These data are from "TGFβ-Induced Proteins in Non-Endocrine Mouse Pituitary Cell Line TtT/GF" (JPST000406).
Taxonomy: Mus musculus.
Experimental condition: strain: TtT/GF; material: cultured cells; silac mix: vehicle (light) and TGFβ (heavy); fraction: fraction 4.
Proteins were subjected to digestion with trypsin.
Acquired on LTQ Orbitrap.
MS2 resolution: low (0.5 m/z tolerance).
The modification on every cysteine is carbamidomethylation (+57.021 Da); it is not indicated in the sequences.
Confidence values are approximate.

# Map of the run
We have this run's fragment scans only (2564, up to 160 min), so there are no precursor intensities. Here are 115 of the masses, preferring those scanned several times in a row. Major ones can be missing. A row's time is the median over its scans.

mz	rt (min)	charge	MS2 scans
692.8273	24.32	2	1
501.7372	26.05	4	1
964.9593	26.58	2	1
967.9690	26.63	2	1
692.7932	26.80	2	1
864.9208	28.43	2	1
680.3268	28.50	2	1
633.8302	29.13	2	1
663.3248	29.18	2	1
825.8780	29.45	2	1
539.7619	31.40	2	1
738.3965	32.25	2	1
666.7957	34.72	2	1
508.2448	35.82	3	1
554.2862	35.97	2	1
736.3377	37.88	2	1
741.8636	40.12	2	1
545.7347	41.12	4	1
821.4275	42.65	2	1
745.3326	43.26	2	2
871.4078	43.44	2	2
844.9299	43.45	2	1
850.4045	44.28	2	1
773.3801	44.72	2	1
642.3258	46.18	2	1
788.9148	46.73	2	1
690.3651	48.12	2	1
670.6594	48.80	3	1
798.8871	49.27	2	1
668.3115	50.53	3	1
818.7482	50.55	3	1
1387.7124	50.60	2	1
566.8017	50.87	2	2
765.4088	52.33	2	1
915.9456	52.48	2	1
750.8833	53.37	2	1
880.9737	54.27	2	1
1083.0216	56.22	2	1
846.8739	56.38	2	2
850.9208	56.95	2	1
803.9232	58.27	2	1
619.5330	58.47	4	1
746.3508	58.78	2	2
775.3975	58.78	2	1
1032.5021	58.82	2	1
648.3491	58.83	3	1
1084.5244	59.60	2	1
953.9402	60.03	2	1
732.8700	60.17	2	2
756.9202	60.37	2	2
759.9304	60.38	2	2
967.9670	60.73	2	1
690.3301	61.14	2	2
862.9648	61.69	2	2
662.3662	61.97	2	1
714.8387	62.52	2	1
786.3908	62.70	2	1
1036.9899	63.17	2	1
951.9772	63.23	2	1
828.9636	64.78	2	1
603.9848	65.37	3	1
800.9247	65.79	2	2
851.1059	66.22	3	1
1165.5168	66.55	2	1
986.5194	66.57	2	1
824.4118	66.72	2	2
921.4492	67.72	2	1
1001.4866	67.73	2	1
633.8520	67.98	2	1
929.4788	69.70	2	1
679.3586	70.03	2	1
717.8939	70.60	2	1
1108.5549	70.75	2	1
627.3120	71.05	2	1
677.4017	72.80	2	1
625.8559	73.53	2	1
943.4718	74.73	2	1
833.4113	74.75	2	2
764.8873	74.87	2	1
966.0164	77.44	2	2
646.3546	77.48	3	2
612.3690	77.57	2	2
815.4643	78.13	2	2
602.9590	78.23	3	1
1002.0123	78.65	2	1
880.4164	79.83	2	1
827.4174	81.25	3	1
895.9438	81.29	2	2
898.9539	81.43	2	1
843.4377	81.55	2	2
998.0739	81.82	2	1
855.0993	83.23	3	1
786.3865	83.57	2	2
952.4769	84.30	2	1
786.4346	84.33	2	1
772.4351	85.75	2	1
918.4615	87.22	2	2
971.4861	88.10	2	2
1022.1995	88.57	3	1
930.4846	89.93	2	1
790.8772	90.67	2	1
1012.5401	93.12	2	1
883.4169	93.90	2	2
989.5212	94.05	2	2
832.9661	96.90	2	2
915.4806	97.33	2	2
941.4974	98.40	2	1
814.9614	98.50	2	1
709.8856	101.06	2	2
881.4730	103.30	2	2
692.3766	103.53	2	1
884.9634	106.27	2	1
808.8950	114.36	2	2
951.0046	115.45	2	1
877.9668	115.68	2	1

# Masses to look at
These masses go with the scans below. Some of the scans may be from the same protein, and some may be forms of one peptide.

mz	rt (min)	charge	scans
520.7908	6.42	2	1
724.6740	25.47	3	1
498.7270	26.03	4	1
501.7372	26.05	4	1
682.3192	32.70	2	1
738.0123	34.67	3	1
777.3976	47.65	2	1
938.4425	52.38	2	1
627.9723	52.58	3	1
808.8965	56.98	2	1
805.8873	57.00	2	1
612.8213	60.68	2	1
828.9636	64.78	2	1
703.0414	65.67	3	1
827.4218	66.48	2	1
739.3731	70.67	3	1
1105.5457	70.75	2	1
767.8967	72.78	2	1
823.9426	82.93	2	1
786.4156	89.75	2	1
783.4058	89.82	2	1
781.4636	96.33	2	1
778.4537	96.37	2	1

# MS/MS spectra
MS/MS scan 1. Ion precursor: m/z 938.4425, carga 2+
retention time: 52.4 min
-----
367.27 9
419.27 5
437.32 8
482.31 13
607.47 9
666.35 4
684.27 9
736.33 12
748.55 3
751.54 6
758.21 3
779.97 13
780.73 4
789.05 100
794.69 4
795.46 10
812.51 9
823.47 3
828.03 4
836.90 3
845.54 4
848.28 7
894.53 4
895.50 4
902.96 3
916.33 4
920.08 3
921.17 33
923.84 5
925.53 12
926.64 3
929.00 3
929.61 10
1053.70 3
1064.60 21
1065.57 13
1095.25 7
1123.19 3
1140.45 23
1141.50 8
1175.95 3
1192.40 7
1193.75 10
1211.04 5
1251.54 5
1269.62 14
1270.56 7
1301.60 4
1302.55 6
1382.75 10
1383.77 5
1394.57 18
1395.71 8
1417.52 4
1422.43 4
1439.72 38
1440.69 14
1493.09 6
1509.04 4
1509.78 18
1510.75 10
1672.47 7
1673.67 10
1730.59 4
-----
Leading candidate: WLHGLESQIQSDDYGK
Match confidence: 99%
Alternatives: none
Protein: Spectrin beta chain, non-erythrocytic 1 (Sptbn1, Q62261)
Ions assigned: 367.27 y3, 419.27 b3-H2O, 437.32 b3, 482.31 y4, 607.47 b5, 666.35 y6-H2O, 684.27 y6, 736.33 b6, 779.97 y14-H2O(2+), 789.05 y14(2+), 795.46 a7, 812.51 y7, 823.47 b7, 845.54 y15(2+), 925.53 y8, 926.64 y8 iso1, 929.61 parent-H2O(2+), 1064.60 b9, 1065.57 b9 iso1, 1140.45 y10, 1141.50 y10 iso1, 1251.54 y11-H2O, 1269.62 y11, 1270.56 y11 iso1, 1382.75 y12, 1383.77 y12 iso1, 1439.72 y13, 1440.69 y13 iso1, 1509.78 b13, 1510.75 b13 iso1

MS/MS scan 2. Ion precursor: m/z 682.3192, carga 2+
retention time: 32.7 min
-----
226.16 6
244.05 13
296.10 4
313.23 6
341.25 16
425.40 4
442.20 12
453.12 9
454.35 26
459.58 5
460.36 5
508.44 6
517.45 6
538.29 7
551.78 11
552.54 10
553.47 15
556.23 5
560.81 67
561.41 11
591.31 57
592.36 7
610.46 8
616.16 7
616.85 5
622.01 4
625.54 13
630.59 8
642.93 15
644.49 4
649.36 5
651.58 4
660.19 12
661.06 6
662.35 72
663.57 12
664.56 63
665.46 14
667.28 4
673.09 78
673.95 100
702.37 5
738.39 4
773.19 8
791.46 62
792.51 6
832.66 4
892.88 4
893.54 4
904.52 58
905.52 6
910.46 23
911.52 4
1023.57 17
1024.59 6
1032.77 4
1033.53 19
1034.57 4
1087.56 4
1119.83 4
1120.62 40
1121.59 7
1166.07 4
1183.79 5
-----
Leading candidate: NESELEAHLCR[Label:13C(6)]
Match confidence: 99%
Alternatives: none
Protein: Cytoskeleton-associated protein 5 (Ckap5, A2AGT5)
Ions assigned: 226.16 b2-H2O, 244.05 b2, 313.23 b3-H2O, 341.25 y2, 442.20 b4-H2O, 453.12 y7(2+), 454.35 y3, 517.45 y8(2+), 556.23 b5-NH3, 560.81 y9(2+), 591.31 y4, 592.36 y4 iso1, 625.54 y10(2+), 662.35 y5, 673.09 parent-H2O(2+), 702.37 b6, 791.46 y6, 792.51 y6 iso1, 893.54 b8-NH3, 904.52 y7, 905.52 y7 iso1, 910.46 b8, 911.52 b8 iso1, 1023.57 b9, 1024.59 b9 iso1, 1033.53 y8, 1034.57 y8 iso1, 1120.62 y9, 1121.59 y9 iso1

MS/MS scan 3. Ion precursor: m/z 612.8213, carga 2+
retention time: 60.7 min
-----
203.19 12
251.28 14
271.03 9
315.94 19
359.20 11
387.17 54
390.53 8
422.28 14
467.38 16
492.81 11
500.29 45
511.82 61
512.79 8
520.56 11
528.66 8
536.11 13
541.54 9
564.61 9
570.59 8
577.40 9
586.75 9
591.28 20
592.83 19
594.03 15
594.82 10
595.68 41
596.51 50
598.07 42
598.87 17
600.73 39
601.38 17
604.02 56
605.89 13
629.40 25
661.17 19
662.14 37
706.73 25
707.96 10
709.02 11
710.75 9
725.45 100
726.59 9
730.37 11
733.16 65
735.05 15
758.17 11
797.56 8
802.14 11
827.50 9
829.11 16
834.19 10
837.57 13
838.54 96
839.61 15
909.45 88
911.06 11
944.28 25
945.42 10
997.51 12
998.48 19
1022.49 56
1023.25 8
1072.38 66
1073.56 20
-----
Leading candidate: AMLAIEEWQK[Label:13C(6)]
Match confidence: 99%
Alternatives: none
Protein: EH domain-binding protein 1-like protein 1 (Ehbp1l1, Q99MS7)
Ions assigned: 203.19 b2, 359.20 a4, 387.17 b4, 467.38 y3, 500.29 b5, 511.82 y8(2+), 577.40 y9(2+), 596.51 y4, 604.02 parent-H2O(2+), 629.40 b6, 725.45 y5, 726.59 y5 iso1, 758.17 b7, 838.54 y6, 839.61 y6 iso1, 909.45 y7, 944.28 b8, 945.42 b8 iso1, 1022.49 y8, 1072.38 b9, 1073.56 b9 iso1

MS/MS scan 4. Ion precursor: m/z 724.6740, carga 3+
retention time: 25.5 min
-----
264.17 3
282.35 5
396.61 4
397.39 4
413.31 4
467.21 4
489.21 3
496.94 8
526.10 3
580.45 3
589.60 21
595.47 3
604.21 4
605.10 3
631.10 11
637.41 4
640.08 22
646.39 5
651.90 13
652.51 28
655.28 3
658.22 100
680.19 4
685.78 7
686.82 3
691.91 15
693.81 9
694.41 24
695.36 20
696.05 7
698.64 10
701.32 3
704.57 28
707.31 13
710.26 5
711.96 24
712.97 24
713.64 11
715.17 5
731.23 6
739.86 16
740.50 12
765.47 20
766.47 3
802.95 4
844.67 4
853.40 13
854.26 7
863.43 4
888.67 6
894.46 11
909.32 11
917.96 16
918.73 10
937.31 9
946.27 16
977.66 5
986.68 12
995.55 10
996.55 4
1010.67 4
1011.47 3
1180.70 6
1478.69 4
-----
Leading candidate: VTHETSAHEGQTEAPSIDEK[Label:13C(6)]
Match confidence: 99%
Alternatives: none
Protein: Ubiquitin carboxyl-terminal hydrolase isozyme L3 (Uchl3, Q9JKB1) (or a close relative)
Ions assigned: 264.17 y2-H2O, 282.35 y2, 397.39 y3, 467.21 b4, 496.94 b9(2+), 589.60 b11(2+), 631.10 b12-H2O(2+) or b18(3+), 637.41 b6-H2O, 640.08 b12(2+), 646.39 y12-H2O(2+), 658.22 y18(3+), 691.91 y19(3+), 694.41 y6, 704.57 b13(2+), 739.86 b14(2+), 765.47 y7, 766.47 y7 iso1, 802.95 y15(2+), 853.40 y16(2+), 863.43 b8, 888.67 b17(2+), 894.46 y8, 917.96 y17(2+), 937.31 b18-H2O(2+) or b18-NH3(2+), 946.27 b18(2+), 986.68 y18(2+), 995.55 y9, 996.55 y9 iso1, 1010.67 b19(2+), 1180.70 y11, 1478.69 b14

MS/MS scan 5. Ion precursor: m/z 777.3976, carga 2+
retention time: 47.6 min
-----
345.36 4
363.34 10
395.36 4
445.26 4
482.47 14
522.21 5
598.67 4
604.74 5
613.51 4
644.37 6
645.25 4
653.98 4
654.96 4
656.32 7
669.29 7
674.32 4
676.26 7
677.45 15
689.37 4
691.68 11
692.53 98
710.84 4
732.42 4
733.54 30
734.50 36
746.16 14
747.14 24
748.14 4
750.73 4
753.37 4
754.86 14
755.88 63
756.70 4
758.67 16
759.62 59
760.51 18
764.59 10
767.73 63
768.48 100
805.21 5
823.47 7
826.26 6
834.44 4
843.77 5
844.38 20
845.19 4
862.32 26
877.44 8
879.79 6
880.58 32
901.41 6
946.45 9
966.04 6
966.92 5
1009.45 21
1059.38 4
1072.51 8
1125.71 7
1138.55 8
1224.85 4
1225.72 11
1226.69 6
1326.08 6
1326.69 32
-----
Leading candidate: VQTSEEGMPLSTIR[Label:13C(6)]
Match confidence: 99%
Alternatives: none
Protein: Cyclin-dependent kinase 6 (Cdk6, Q64261)
Ions assigned: 395.36 y3, 482.47 y4, 613.51 y11(2+), 656.32 b6-H2O, 674.32 b6, 692.53 y6, 768.48 parent-H2O(2+), 823.47 y7, 834.44 a8, 844.38 b8-H2O, 845.19 b8-H2O iso1, 862.32 b8, 880.58 y8, 1009.45 y9, 1072.51 b10, 1225.72 y11, 1226.69 y11 iso1, 1326.69 y12

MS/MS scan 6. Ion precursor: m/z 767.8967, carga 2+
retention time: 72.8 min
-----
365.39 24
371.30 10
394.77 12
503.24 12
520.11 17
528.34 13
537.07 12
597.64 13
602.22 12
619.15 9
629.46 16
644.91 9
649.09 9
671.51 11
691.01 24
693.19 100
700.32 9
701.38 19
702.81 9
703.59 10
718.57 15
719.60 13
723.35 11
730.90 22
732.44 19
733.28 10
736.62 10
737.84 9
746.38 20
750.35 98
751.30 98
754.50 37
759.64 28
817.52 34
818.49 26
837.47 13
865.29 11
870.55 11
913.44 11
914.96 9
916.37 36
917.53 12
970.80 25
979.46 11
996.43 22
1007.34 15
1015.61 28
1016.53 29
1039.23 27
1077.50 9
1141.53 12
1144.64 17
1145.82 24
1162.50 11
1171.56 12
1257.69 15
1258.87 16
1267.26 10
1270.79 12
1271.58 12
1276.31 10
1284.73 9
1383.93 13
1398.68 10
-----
Leading candidate: YNIEVVCEYIVK[Label:13C(6)]
Match confidence: 99%
Alternatives: none
Protein: Eukaryotic translation initiation factor 2 subunit 3, X-linked (Eif2s3x, Q9Z0N1) (or a close relative)
Ions assigned: 365.39 y3, 503.24 b4-NH3, 520.11 b4, 528.34 y4, 602.22 b5-NH3, 629.46 y10(2+), 700.32 b6-H2O, 701.38 b6-NH3, 718.57 b6, 817.52 y6, 916.37 y7, 917.53 y7 iso1, 1007.34 b8, 1015.61 y8, 1144.64 y9, 1257.69 y10

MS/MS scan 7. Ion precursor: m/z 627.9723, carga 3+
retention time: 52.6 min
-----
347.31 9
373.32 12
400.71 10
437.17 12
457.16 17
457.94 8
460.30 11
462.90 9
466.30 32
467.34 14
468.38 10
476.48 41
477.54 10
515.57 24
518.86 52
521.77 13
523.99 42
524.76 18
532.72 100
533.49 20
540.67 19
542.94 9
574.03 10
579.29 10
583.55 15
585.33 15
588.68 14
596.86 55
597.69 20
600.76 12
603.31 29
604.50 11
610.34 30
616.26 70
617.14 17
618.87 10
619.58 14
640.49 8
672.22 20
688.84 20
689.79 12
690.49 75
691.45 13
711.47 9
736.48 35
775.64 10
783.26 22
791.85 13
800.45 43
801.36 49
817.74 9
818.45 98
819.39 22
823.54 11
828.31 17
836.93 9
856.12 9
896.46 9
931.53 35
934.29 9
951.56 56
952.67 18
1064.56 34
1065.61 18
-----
Against scan 1, the neutral mass is about 6.02 Da heavier. The peaks in common include that scan's b6, b7 and b9. Moved by the same mass: that scan's y3 to 373.32, y6 to 690.49, y7 to 818.45, y8 to 931.53.
Leading candidate: WLHGLESQIQSDDYGK[Label:13C(6)]
Match confidence: 99%
Alternatives: none
Protein: Spectrin beta chain, non-erythrocytic 1 (Sptbn1, Q62261)
Ions assigned: 373.32 y3, 466.30 y8(2+), 476.48 b8(2+), 523.99 b9-H2O(2+), 532.72 b9(2+), 574.03 y10(2+), 585.33 y5-H2O, 596.86 b10(2+), 603.31 y5, 604.50 y5 iso1, 640.49 b11(2+), 690.49 y6, 691.45 y6 iso1, 736.48 b6, 800.45 y7-H2O, 818.45 y7, 819.39 y7 iso1, 823.54 b7, 836.93 b14(2+), 931.53 y8, 951.56 b8, 952.67 b8 iso1, 1064.56 b9, 1065.61 b9 iso1

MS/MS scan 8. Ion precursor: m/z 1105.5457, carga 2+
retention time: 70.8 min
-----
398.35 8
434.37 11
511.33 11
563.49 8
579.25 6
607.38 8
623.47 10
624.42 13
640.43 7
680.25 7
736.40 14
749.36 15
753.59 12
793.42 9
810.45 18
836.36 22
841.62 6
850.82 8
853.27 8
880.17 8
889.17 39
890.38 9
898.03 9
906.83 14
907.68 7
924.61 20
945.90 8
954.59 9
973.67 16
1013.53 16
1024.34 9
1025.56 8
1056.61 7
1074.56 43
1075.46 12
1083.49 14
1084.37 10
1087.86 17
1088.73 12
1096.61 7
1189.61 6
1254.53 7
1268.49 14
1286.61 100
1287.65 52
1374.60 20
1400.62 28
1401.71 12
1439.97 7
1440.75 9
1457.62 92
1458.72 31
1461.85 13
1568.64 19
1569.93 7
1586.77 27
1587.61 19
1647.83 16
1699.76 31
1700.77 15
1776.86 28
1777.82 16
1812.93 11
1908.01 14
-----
Leading candidate: AINVLLEGNPDTHSWEMVGK
Match confidence: 99%
Alternatives: none
Protein: Ubiquitin-associated protein 2-like (Ubap2l, Q80X50)
Ions assigned: 398.35 b4, 434.37 y4, 511.33 b5, 607.38 b6-NH3, 624.42 b6, 736.40 b7-NH3, 749.36 y6, 753.59 b7, 793.42 b8-NH3, 810.45 b8, 836.36 y7, 841.62 y15-H2O(2+), 889.17 b16(2+), 898.03 y16-H2O(2+), 924.61 b9, 954.59 b17(2+), 1013.53 y18(2+), 1056.61 y9-H2O, 1074.56 y9, 1075.46 y9 iso1, 1096.61 parent-H2O(2+), 1189.61 y10, 1268.49 y11-H2O, 1286.61 y11, 1287.65 y11 iso1, 1374.60 b13, 1400.62 y12, 1401.71 y12 iso1, 1457.62 y13, 1458.72 y13 iso1, 1461.85 b14, 1568.64 y14-H2O, 1586.77 y14, 1587.61 y14 iso1, 1647.83 b15, 1699.76 y15, 1700.77 y15 iso1, 1776.86 b16, 1777.82 b16 iso1, 1812.93 y16, 1908.01 b17

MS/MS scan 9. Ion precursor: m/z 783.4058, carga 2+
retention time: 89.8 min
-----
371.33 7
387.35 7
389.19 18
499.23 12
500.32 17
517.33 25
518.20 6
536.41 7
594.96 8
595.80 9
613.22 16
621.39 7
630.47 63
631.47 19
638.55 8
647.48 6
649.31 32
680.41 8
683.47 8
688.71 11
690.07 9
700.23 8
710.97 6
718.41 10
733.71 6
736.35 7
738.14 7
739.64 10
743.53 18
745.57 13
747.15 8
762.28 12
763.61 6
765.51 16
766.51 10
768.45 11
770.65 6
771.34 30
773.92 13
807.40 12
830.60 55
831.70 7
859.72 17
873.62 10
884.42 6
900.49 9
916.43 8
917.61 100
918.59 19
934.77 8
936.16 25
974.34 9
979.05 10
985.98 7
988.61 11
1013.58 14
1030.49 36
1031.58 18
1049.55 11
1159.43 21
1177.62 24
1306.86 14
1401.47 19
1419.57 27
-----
Leading candidate: TSSMEISSILQELK
Match confidence: 99%
Alternatives: none
Protein: Centrosomal protein of 170 kDa (Cep170, Q6A065)
Ions assigned: 371.33 y3-H2O, 389.19 y3 or b4-H2O, 499.23 y4-H2O, 500.32 y4-NH3, 517.33 y4, 536.41 b5, 621.39 a6, 630.47 y5, 631.47 y5 iso1, 649.31 b6, 680.41 y12-H2O(2+), 718.41 b7-H2O, 736.35 b7, 743.53 y6, 830.60 y7, 831.70 y7 iso1, 900.49 y8-NH3, 917.61 y8, 918.59 y8 iso1, 1013.58 y9-NH3, 1030.49 y9, 1049.55 b10, 1177.62 b11, 1419.57 b13

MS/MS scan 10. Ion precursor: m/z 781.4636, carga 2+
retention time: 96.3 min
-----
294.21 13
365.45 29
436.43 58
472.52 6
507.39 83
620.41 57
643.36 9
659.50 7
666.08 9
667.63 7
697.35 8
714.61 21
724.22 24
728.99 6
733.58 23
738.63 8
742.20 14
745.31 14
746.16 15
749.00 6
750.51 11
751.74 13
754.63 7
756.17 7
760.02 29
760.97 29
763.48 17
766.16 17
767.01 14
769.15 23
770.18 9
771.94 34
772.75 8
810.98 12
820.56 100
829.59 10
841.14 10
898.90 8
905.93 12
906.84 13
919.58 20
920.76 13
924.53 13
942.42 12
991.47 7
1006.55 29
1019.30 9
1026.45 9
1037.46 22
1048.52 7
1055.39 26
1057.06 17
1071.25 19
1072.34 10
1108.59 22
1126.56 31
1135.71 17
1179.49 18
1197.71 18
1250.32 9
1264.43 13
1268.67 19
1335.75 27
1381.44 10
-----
Leading candidate: LIAEESVSLLAAALR[Label:13C(6)]
Match confidence: 99%
Alternatives: none
Protein: Monofunctional C1-tetrahydrofolate synthase, mitochondrial (Mthfd1l, Q3V3R1)
Ions assigned: 294.21 y2, 365.45 y3, 436.43 y4, 507.39 y5, 620.41 y6, 643.36 b6, 659.50 y13-H2O(2+), 733.58 y7, 742.20 b7, 820.56 y8, 829.59 b8, 919.58 y9, 920.76 y9 iso1, 924.53 b9-H2O, 942.42 b9, 1006.55 y10, 1037.46 b10-H2O, 1108.59 b11-H2O, 1126.56 b11, 1135.71 y11, 1197.71 b12, 1268.67 b13, 1335.75 y13

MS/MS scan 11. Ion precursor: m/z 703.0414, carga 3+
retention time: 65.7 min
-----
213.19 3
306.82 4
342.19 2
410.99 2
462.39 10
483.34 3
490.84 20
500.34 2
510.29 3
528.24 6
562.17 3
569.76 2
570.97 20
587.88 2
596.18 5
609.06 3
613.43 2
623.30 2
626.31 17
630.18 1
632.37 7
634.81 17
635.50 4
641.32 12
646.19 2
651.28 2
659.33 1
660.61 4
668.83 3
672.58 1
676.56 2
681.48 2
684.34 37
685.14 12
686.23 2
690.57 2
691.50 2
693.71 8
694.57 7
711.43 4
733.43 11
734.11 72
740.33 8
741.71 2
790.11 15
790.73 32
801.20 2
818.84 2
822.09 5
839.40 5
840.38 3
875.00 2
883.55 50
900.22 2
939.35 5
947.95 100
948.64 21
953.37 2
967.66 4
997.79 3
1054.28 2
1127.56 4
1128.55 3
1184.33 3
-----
Leading candidate: LVEWIVVQCGPDVGR[Label:13C(6)]PDR[Label:13C(6)]
Match confidence: 99%
Alternatives: none
Protein: Transgelin (Tagln, P37804)
Ions assigned: 213.19 b2, 306.82 y5(2+), 342.19 b3, 462.39 y8(2+), 490.84 y9(2+), 510.29 b4-H2O, 528.24 b4, 570.97 y10(2+), 623.30 b5-H2O, 634.81 y11(2+), 641.32 b5 or b11(2+), 684.34 y12(2+), 711.43 y6, 734.11 y13(2+), 740.33 b6, 790.73 y14(2+), 839.40 b7, 840.38 b7 iso1, 883.55 y15(2+), 947.95 y16(2+), 967.66 b8, 997.79 y17(2+), 1127.56 b9, 1128.55 b9 iso1

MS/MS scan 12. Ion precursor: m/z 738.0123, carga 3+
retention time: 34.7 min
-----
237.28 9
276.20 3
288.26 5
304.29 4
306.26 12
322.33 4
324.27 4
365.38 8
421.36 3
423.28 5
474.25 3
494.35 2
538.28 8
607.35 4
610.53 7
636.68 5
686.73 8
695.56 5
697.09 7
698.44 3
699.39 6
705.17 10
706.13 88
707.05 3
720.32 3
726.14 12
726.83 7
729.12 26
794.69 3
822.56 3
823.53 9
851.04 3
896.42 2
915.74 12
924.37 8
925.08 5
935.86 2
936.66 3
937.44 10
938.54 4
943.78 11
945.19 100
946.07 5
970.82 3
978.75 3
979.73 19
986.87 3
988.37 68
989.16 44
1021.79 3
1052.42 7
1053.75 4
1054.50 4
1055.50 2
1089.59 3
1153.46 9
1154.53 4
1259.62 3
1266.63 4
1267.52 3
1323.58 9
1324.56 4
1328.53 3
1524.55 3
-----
Leading candidate: VHSPSGAVEECHVSELEPDK[Label:13C(6)]
Match confidence: 99%
Alternatives: none
Protein: Filamin-B (Flnb, Q80X90)
Ions assigned: 237.28 b2, 304.29 y5(2+), 306.26 b3-H2O, 324.27 b3, 365.38 y3, 421.36 b4, 494.35 y4, 607.35 y5, 610.53 y10(2+), 686.73 b13-H2O(2+), 695.56 b13(2+), 705.17 y19(3+), 823.53 y7, 896.42 y16(2+), 915.74 b17-H2O(2+), 945.19 y17(2+), 979.73 y18-H2O(2+), 988.37 y18(2+), 1153.46 b11, 1154.53 b11 iso1

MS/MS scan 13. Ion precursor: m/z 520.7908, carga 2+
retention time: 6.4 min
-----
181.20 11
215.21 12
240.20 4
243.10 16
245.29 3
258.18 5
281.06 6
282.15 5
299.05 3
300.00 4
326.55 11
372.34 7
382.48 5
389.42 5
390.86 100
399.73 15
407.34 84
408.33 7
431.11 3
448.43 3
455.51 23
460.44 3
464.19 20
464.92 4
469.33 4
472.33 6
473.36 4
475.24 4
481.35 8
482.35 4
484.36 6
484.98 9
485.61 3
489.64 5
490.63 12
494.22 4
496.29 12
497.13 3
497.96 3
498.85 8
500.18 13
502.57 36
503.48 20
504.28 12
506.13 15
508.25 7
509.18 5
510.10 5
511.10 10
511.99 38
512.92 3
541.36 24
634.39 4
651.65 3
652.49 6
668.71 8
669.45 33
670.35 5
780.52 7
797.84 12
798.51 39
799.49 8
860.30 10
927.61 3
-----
Leading candidate: LEEQK[Label:13C(6)]PER[Label:13C(6)]
Match confidence: 99%
Alternatives: none
Protein: Translationally-controlled tumor protein (Tpt1, P63028)
Ions assigned: 181.20 y1, 215.21 a2, 243.10 b2, 372.34 b3, 390.86 y6-H2O(2+), 399.73 y6(2+), 407.34 y3, 408.33 y3 iso1, 455.51 y7-H2O(2+), 464.19 y7(2+), 500.18 b4, 511.99 parent-H2O(2+), 541.36 y4, 634.39 b5, 652.49 y5-NH3, 669.45 y5, 670.35 y5 iso1, 780.52 y6-H2O, 798.51 y6, 799.49 y6 iso1, 927.61 y7

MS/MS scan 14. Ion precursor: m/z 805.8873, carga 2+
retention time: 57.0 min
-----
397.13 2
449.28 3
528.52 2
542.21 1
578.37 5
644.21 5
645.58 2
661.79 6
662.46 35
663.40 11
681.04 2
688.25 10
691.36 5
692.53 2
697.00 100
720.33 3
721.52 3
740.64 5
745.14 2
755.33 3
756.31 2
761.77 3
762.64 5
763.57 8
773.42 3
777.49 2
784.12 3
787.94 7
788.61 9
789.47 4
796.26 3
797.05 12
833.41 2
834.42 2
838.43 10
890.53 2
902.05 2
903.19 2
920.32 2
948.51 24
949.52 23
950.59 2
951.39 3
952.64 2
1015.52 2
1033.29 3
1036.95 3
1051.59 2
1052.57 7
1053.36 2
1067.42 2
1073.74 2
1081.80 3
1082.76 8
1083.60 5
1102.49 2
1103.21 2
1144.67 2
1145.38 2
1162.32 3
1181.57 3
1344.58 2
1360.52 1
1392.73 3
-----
Leading candidate: MSPNETLFLESTNK
Match confidence: 99%
Alternatives: none
Protein: Ras-related GTP-binding protein C (Rragc, Q99K70)
Ions assigned: 449.28 y4, 542.21 b5-NH3, 578.37 y5, 688.25 y12-H2O(2+) or y12-NH3(2+), 691.36 y6, 692.53 y6 iso1, 697.00 y12(2+), 755.33 b7-H2O, 773.42 b7, 797.05 parent-H2O(2+), 838.43 y7, 1015.52 b9-H2O, 1052.57 y9, 1181.57 y10, 1392.73 y12

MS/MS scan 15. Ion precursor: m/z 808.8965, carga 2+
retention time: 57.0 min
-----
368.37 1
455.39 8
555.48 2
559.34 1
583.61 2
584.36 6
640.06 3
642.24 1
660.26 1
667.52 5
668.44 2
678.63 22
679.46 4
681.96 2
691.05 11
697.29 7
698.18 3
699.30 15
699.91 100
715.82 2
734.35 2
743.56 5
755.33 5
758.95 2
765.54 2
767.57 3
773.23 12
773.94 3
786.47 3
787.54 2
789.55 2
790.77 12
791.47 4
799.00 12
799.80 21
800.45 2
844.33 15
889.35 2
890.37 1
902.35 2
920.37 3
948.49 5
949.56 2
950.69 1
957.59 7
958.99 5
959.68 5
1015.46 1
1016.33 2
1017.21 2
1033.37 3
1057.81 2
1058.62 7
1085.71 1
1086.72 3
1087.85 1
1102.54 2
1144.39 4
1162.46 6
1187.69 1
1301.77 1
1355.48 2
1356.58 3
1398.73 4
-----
Against scan 14, this peptide measures about 6.02 Da heavier. Recurring here: scan 14's b7. Moved by the same mass: scan 14's y4 to 455.39, y5 to 584.36, y6 to 697.29, y7 to 844.33, y9 to 1058.62.
Leading candidate: MSPNETLFLESTNK[Label:13C(6)]
Match confidence: 99%
Alternatives: none
Protein: Ras-related GTP-binding protein C (Rragc, Q99K70)
Ions assigned: 455.39 y4, 584.36 y5, 691.05 y12-H2O(2+), 697.29 y6, 698.18 y6 iso1, 699.91 y12(2+), 743.56 y13(2+), 755.33 b7-H2O, 773.23 b7, 799.80 parent-H2O(2+), 844.33 y7, 902.35 b8-H2O, 920.37 b8, 957.59 y8, 1033.37 b9, 1058.62 y9, 1162.46 b10, 1398.73 y12

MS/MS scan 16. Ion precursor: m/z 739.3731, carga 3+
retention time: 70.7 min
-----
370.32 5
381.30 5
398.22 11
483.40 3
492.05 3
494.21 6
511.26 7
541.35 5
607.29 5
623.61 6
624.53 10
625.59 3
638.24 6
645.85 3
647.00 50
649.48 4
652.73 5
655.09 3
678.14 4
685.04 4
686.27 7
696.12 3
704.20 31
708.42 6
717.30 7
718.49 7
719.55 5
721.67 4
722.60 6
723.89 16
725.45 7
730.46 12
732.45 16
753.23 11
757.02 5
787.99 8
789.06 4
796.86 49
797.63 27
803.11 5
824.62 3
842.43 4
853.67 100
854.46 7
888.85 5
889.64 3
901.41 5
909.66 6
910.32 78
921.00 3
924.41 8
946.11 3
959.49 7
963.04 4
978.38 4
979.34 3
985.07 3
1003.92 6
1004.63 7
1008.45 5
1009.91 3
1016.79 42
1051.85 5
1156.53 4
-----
Relative to scan 8, the neutral mass is about 6.02 Da heavier. The peaks in common include that scan's b4, b6, b7 and b9. Moved by the same mass, divided by the ion's charge: scan 8's y7 to 842.43, y18(2+) to 1016.79.
Leading candidate: AINVLLEGNPDTHSWEMVGK[Label:13C(6)]
Match confidence: 99%
Alternatives: none
Protein: Ubiquitin-associated protein 2-like (Ubap2l, Q80X50)
Ions assigned: 398.22 b4, 624.53 b6, 625.59 b6 iso1, 647.00 y11(2+), 704.20 y12(2+), 732.45 y13(2+), 753.23 b7, 796.86 y14(2+), 842.43 y7, 853.67 y15(2+), 910.32 y16(2+), 924.41 b9, 959.49 y17(2+), 1016.79 y18(2+)

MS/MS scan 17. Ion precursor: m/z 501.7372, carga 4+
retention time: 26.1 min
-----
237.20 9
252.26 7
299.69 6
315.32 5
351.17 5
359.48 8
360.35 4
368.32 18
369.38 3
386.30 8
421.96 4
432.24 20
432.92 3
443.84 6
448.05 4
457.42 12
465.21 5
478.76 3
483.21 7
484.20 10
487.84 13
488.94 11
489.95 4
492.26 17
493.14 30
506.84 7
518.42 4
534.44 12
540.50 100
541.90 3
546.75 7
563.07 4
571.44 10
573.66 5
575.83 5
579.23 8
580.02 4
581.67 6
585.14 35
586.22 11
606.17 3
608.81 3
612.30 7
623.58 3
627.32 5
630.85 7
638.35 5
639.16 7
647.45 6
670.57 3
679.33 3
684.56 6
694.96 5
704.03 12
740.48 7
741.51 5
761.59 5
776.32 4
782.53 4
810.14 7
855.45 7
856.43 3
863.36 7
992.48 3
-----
Leading candidate: NK[Label:13C(6)]HPDEDAVESEEHEVK[Label:13C(6)]
Match confidence: 99%
Alternatives: none
Protein: Serine/threonine-protein phosphatase 4 regulatory subunit 2 (Ppp4r2, Q0VGB7)
Ions assigned: 252.26 y2, 386.30 b3, 432.24 y7(2+), 457.42 b8(2+), 465.21 b4-H2O, 483.21 b4, 487.84 y8-H2O(2+), 506.84 b9(2+), 540.50 y14(3+), 571.44 b10(2+), 585.14 b15(3+), 679.33 b12(2+), 704.03 y12(2+), 776.32 y6, 863.36 y7, 992.48 y8

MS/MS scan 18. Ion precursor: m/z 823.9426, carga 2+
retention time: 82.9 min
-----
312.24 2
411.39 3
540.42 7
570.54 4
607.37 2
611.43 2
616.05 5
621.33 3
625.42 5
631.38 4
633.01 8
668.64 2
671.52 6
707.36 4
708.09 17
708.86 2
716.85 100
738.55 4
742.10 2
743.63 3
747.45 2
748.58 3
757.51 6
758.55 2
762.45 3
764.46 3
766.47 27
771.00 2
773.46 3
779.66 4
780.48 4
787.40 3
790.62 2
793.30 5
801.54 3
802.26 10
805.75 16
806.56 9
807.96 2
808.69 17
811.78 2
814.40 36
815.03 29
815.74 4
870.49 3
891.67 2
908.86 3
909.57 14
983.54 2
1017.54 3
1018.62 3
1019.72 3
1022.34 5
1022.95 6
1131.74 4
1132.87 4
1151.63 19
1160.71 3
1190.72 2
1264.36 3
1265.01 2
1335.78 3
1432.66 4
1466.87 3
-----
Leading candidate: DVPALEITHTFLER[Label:13C(6)]
Match confidence: 99%
Alternatives: none
Protein: Amine oxidase [flavin-containing] A (Maoa, Q64133)
Ions assigned: 312.24 b3, 570.54 y4, 607.37 b6-H2O, 625.42 b6, 633.01 y10(2+), 671.52 y5, 708.09 y12-H2O(2+), 716.85 y12(2+), 738.55 b7, 766.47 y13(2+), 790.62 y6-H2O, 808.69 y6, 815.03 parent-H2O(2+), 891.67 y7-H2O, 909.57 y7, 1151.63 y9, 1335.78 y11, 1466.87 b13

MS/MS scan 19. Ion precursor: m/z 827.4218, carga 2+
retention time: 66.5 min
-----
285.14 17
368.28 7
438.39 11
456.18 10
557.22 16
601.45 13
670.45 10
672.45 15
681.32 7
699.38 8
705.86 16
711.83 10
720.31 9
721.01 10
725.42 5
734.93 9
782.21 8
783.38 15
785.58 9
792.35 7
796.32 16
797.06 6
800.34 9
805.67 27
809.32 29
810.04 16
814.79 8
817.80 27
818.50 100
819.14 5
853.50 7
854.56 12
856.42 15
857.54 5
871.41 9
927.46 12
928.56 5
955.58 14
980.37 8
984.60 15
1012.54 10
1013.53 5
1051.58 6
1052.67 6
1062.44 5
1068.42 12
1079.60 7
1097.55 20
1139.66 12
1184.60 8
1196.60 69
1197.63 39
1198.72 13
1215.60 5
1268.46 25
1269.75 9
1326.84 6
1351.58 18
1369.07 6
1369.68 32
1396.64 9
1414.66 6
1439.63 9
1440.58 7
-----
Leading candidate: FHTEALTALLSDDSK[Label:13C(6)]
Match confidence: 99%
Alternatives: none
Protein: Eukaryotic peptide chain release factor subunit 1 (Etf1, Q8BWY3)
Ions assigned: 285.14 b2, 368.28 b3-H2O, 557.22 y5, 670.45 y6, 681.32 b6-H2O, 699.38 b6, 782.21 b7-H2O, 783.38 y7, 800.34 b7, 818.50 parent-H2O(2+), 853.50 b8-H2O, 854.56 y8, 871.41 b8, 955.58 y9, 984.60 b9, 1051.58 y10-NH3, 1068.42 y10, 1079.60 b10-H2O, 1097.55 b10, 1139.66 y11, 1184.60 b11, 1268.46 y12, 1369.68 y13, 1396.64 b13-H2O, 1414.66 b13

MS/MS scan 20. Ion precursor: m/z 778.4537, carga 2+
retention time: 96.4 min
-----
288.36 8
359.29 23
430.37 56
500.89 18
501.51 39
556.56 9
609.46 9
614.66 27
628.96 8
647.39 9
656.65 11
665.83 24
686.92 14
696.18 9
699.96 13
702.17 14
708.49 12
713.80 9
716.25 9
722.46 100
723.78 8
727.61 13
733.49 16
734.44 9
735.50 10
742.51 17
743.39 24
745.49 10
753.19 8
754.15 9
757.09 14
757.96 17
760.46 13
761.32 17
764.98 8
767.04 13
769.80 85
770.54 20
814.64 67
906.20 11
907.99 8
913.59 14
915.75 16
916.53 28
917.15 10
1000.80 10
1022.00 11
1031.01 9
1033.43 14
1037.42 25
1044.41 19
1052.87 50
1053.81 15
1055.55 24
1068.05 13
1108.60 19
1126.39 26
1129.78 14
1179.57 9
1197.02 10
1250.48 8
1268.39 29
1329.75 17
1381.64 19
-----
Against scan 10, this peptide measures about 6.02 Da lighter. The peaks in common include that scan's b7. Shifted by that mass: scan 10's y2 to 288.36, y3 to 359.29, y4 to 430.37, y5 to 501.51, y6 to 614.66.
Leading candidate: LIAEESVSLLAAALR
Match confidence: 99%
Alternatives: none
Protein: Monofunctional C1-tetrahydrofolate synthase, mitochondrial (Mthfd1l, Q3V3R1)
Ions assigned: 288.36 y2, 359.29 y3, 430.37 y4, 500.89 y10(2+), 501.51 y5, 556.56 b5 or y11-H2O(2+), 614.66 y6, 727.61 y7, 742.51 b7, 769.80 parent-H2O(2+), 814.64 y8, 913.59 y9, 1000.80 y10, 1055.55 b10, 1108.60 b11-H2O, 1129.78 y11, 1179.57 b12-H2O, 1329.75 y13, 1381.64 b14

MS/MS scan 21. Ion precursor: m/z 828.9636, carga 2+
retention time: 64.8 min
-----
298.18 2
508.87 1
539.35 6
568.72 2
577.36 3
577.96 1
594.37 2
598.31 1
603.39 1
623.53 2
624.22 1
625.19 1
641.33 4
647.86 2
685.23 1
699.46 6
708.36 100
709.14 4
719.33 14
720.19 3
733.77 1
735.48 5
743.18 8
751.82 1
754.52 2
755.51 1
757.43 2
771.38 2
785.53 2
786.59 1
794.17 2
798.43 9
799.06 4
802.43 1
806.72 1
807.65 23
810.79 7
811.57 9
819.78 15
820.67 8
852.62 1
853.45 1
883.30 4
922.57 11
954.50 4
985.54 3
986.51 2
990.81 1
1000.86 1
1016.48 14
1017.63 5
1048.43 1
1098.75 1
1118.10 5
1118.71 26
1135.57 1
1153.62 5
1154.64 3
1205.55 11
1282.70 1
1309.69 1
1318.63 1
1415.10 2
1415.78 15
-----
Leading candidate: LQPLSPVPSDIEISR[Label:13C(6)]
Match confidence: 85%
Alternatives: none
Protein: Monofunctional C1-tetrahydrofolate synthase, mitochondrial (Mthfd1l, Q3V3R1)
Ions assigned: 539.35 b5, 699.46 y13-H2O(2+), 708.36 y13(2+), 735.48 b7, 819.78 parent-H2O(2+), 922.57 y8, 1016.48 b10-H2O, 1118.71 y10, 1205.55 y11, 1415.78 y13

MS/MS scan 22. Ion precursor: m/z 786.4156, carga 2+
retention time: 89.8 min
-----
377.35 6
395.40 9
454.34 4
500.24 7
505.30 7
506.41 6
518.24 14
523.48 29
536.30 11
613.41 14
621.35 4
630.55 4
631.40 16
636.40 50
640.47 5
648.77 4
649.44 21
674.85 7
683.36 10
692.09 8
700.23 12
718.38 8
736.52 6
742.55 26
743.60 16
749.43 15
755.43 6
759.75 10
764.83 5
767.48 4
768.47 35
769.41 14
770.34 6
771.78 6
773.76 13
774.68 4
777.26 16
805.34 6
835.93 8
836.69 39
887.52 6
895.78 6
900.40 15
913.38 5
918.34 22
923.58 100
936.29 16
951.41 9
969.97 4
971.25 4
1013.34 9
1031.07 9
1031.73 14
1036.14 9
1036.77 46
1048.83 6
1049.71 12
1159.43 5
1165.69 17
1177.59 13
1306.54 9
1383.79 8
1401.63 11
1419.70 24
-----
Relative to scan 9, this peptide measures about 6.02 Da heavier. The peaks in common include scan 9's b5, b6, b10, b11 and b13. Shifted by that mass: that scan's y4 to 523.48, y5 to 636.40, y6 to 749.43, y7 to 836.69, y8 to 923.58.
Leading candidate: TSSMEISSILQELK[Label:13C(6)]
Match confidence: 99%
Alternatives: none
Protein: Centrosomal protein of 170 kDa (Cep170, Q6A065)
Ions assigned: 377.35 y3-H2O, 395.40 y3, 505.30 y4-H2O, 518.24 b5-H2O, 523.48 y4, 536.30 b5, 621.35 a6, 631.40 b6-H2O, 636.40 y5, 649.44 b6, 718.38 b7-H2O, 749.43 y6, 777.26 parent-H2O(2+), 805.34 b8-H2O, 836.69 y7, 918.34 b9-H2O, 923.58 y8, 936.29 b9, 1036.77 y9, 1049.71 b10, 1165.69 y10, 1177.59 b11, 1306.54 b12, 1383.79 y12, 1401.63 b13-H2O, 1419.70 b13

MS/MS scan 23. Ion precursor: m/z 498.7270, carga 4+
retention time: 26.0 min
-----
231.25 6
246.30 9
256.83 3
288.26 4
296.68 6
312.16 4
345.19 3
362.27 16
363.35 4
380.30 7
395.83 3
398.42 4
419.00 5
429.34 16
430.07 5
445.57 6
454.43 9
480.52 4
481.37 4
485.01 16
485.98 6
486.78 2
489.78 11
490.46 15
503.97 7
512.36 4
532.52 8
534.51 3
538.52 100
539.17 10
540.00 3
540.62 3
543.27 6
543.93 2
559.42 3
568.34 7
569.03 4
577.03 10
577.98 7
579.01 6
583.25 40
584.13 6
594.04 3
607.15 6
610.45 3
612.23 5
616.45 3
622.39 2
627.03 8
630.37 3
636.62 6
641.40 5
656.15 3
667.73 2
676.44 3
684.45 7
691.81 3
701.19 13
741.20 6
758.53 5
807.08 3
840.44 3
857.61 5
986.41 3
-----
Leading candidate: NKHPDEDAVESEEHEVK
Match confidence: 99%
Alternatives: none
Protein: Serine/threonine-protein phosphatase 4 regulatory subunit 2 (Ppp4r2, Q0VGB7)
Ions assigned: 246.30 y2, 362.27 b3-H2O, 363.35 b3-H2O iso1, 429.34 y7(2+), 454.43 b8(2+), 485.01 y8-H2O(2+), 512.36 y4, 538.52 y14(3+), 543.27 y9(2+), 583.25 b15(3+), 641.40 y5, 701.19 y12(2+), 986.41 y8

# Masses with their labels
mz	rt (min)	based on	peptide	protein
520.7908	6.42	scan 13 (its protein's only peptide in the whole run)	LEEQK[Label:13C(6)]PER[Label:13C(6)]	Tpt1 (rests on one peptide)
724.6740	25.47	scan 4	VTHETSAHEGQTEAPSIDEK[Label:13C(6)]	Uchl3 (or a close relative)
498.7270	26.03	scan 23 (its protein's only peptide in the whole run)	NKHPDEDAVESEEHEVK	Ppp4r2 (rests on one peptide)
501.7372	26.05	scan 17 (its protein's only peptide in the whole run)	NK[Label:13C(6)]HPDEDAVESEEHEVK[Label:13C(6)]	Ppp4r2 (rests on one peptide)
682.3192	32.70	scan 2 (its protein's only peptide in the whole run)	NESELEAHLCR[Label:13C(6)]	Ckap5 (rests on one peptide)
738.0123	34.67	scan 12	VHSPSGAVEECHVSELEPDK[Label:13C(6)]	Flnb
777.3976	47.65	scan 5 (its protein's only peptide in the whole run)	VQTSEEGMPLSTIR[Label:13C(6)]	Cdk6 (rests on one peptide)
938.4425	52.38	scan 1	WLHGLESQIQSDDYGK	Sptbn1
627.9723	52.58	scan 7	WLHGLESQIQSDDYGK[Label:13C(6)]	Sptbn1
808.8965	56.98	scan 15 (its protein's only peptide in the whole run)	MSPNETLFLESTNK[Label:13C(6)]	Rragc (rests on one peptide)
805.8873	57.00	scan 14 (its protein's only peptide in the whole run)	MSPNETLFLESTNK	Rragc (rests on one peptide)
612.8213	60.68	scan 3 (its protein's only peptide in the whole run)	AMLAIEEWQK[Label:13C(6)]	Ehbp1l1 (rests on one peptide)
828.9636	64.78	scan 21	LQPLSPVPSDIEISR[Label:13C(6)]	Mthfd1l
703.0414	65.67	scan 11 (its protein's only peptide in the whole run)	LVEWIVVQCGPDVGR[Label:13C(6)]PDR[Label:13C(6)]	Tagln (rests on one peptide)
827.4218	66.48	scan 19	FHTEALTALLSDDSK[Label:13C(6)]	Etf1
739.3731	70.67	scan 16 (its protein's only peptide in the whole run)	AINVLLEGNPDTHSWEMVGK[Label:13C(6)]	Ubap2l (rests on one peptide)
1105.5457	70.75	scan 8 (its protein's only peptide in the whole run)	AINVLLEGNPDTHSWEMVGK	Ubap2l (rests on one peptide)
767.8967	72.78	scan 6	YNIEVVCEYIVK[Label:13C(6)]	Eif2s3x (or a close relative)
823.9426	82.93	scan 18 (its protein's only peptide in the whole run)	DVPALEITHTFLER[Label:13C(6)]	Maoa (rests on one peptide)
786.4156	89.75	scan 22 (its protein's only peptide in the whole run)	TSSMEISSILQELK[Label:13C(6)]	Cep170 (rests on one peptide)
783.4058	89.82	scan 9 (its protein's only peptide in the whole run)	TSSMEISSILQELK	Cep170 (rests on one peptide)
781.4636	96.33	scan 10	LIAEESVSLLAAALR[Label:13C(6)]	Mthfd1l
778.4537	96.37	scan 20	LIAEESVSLLAAALR	Mthfd1l

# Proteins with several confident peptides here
- Scans 10, 20 and 21: 2 peptides of Monofunctional C1-tetrahydrofolate synthase, mitochondrial (Mthfd1l, Q3V3R1). These scans cover residues 311-325 and 352-366 of its 977 residues.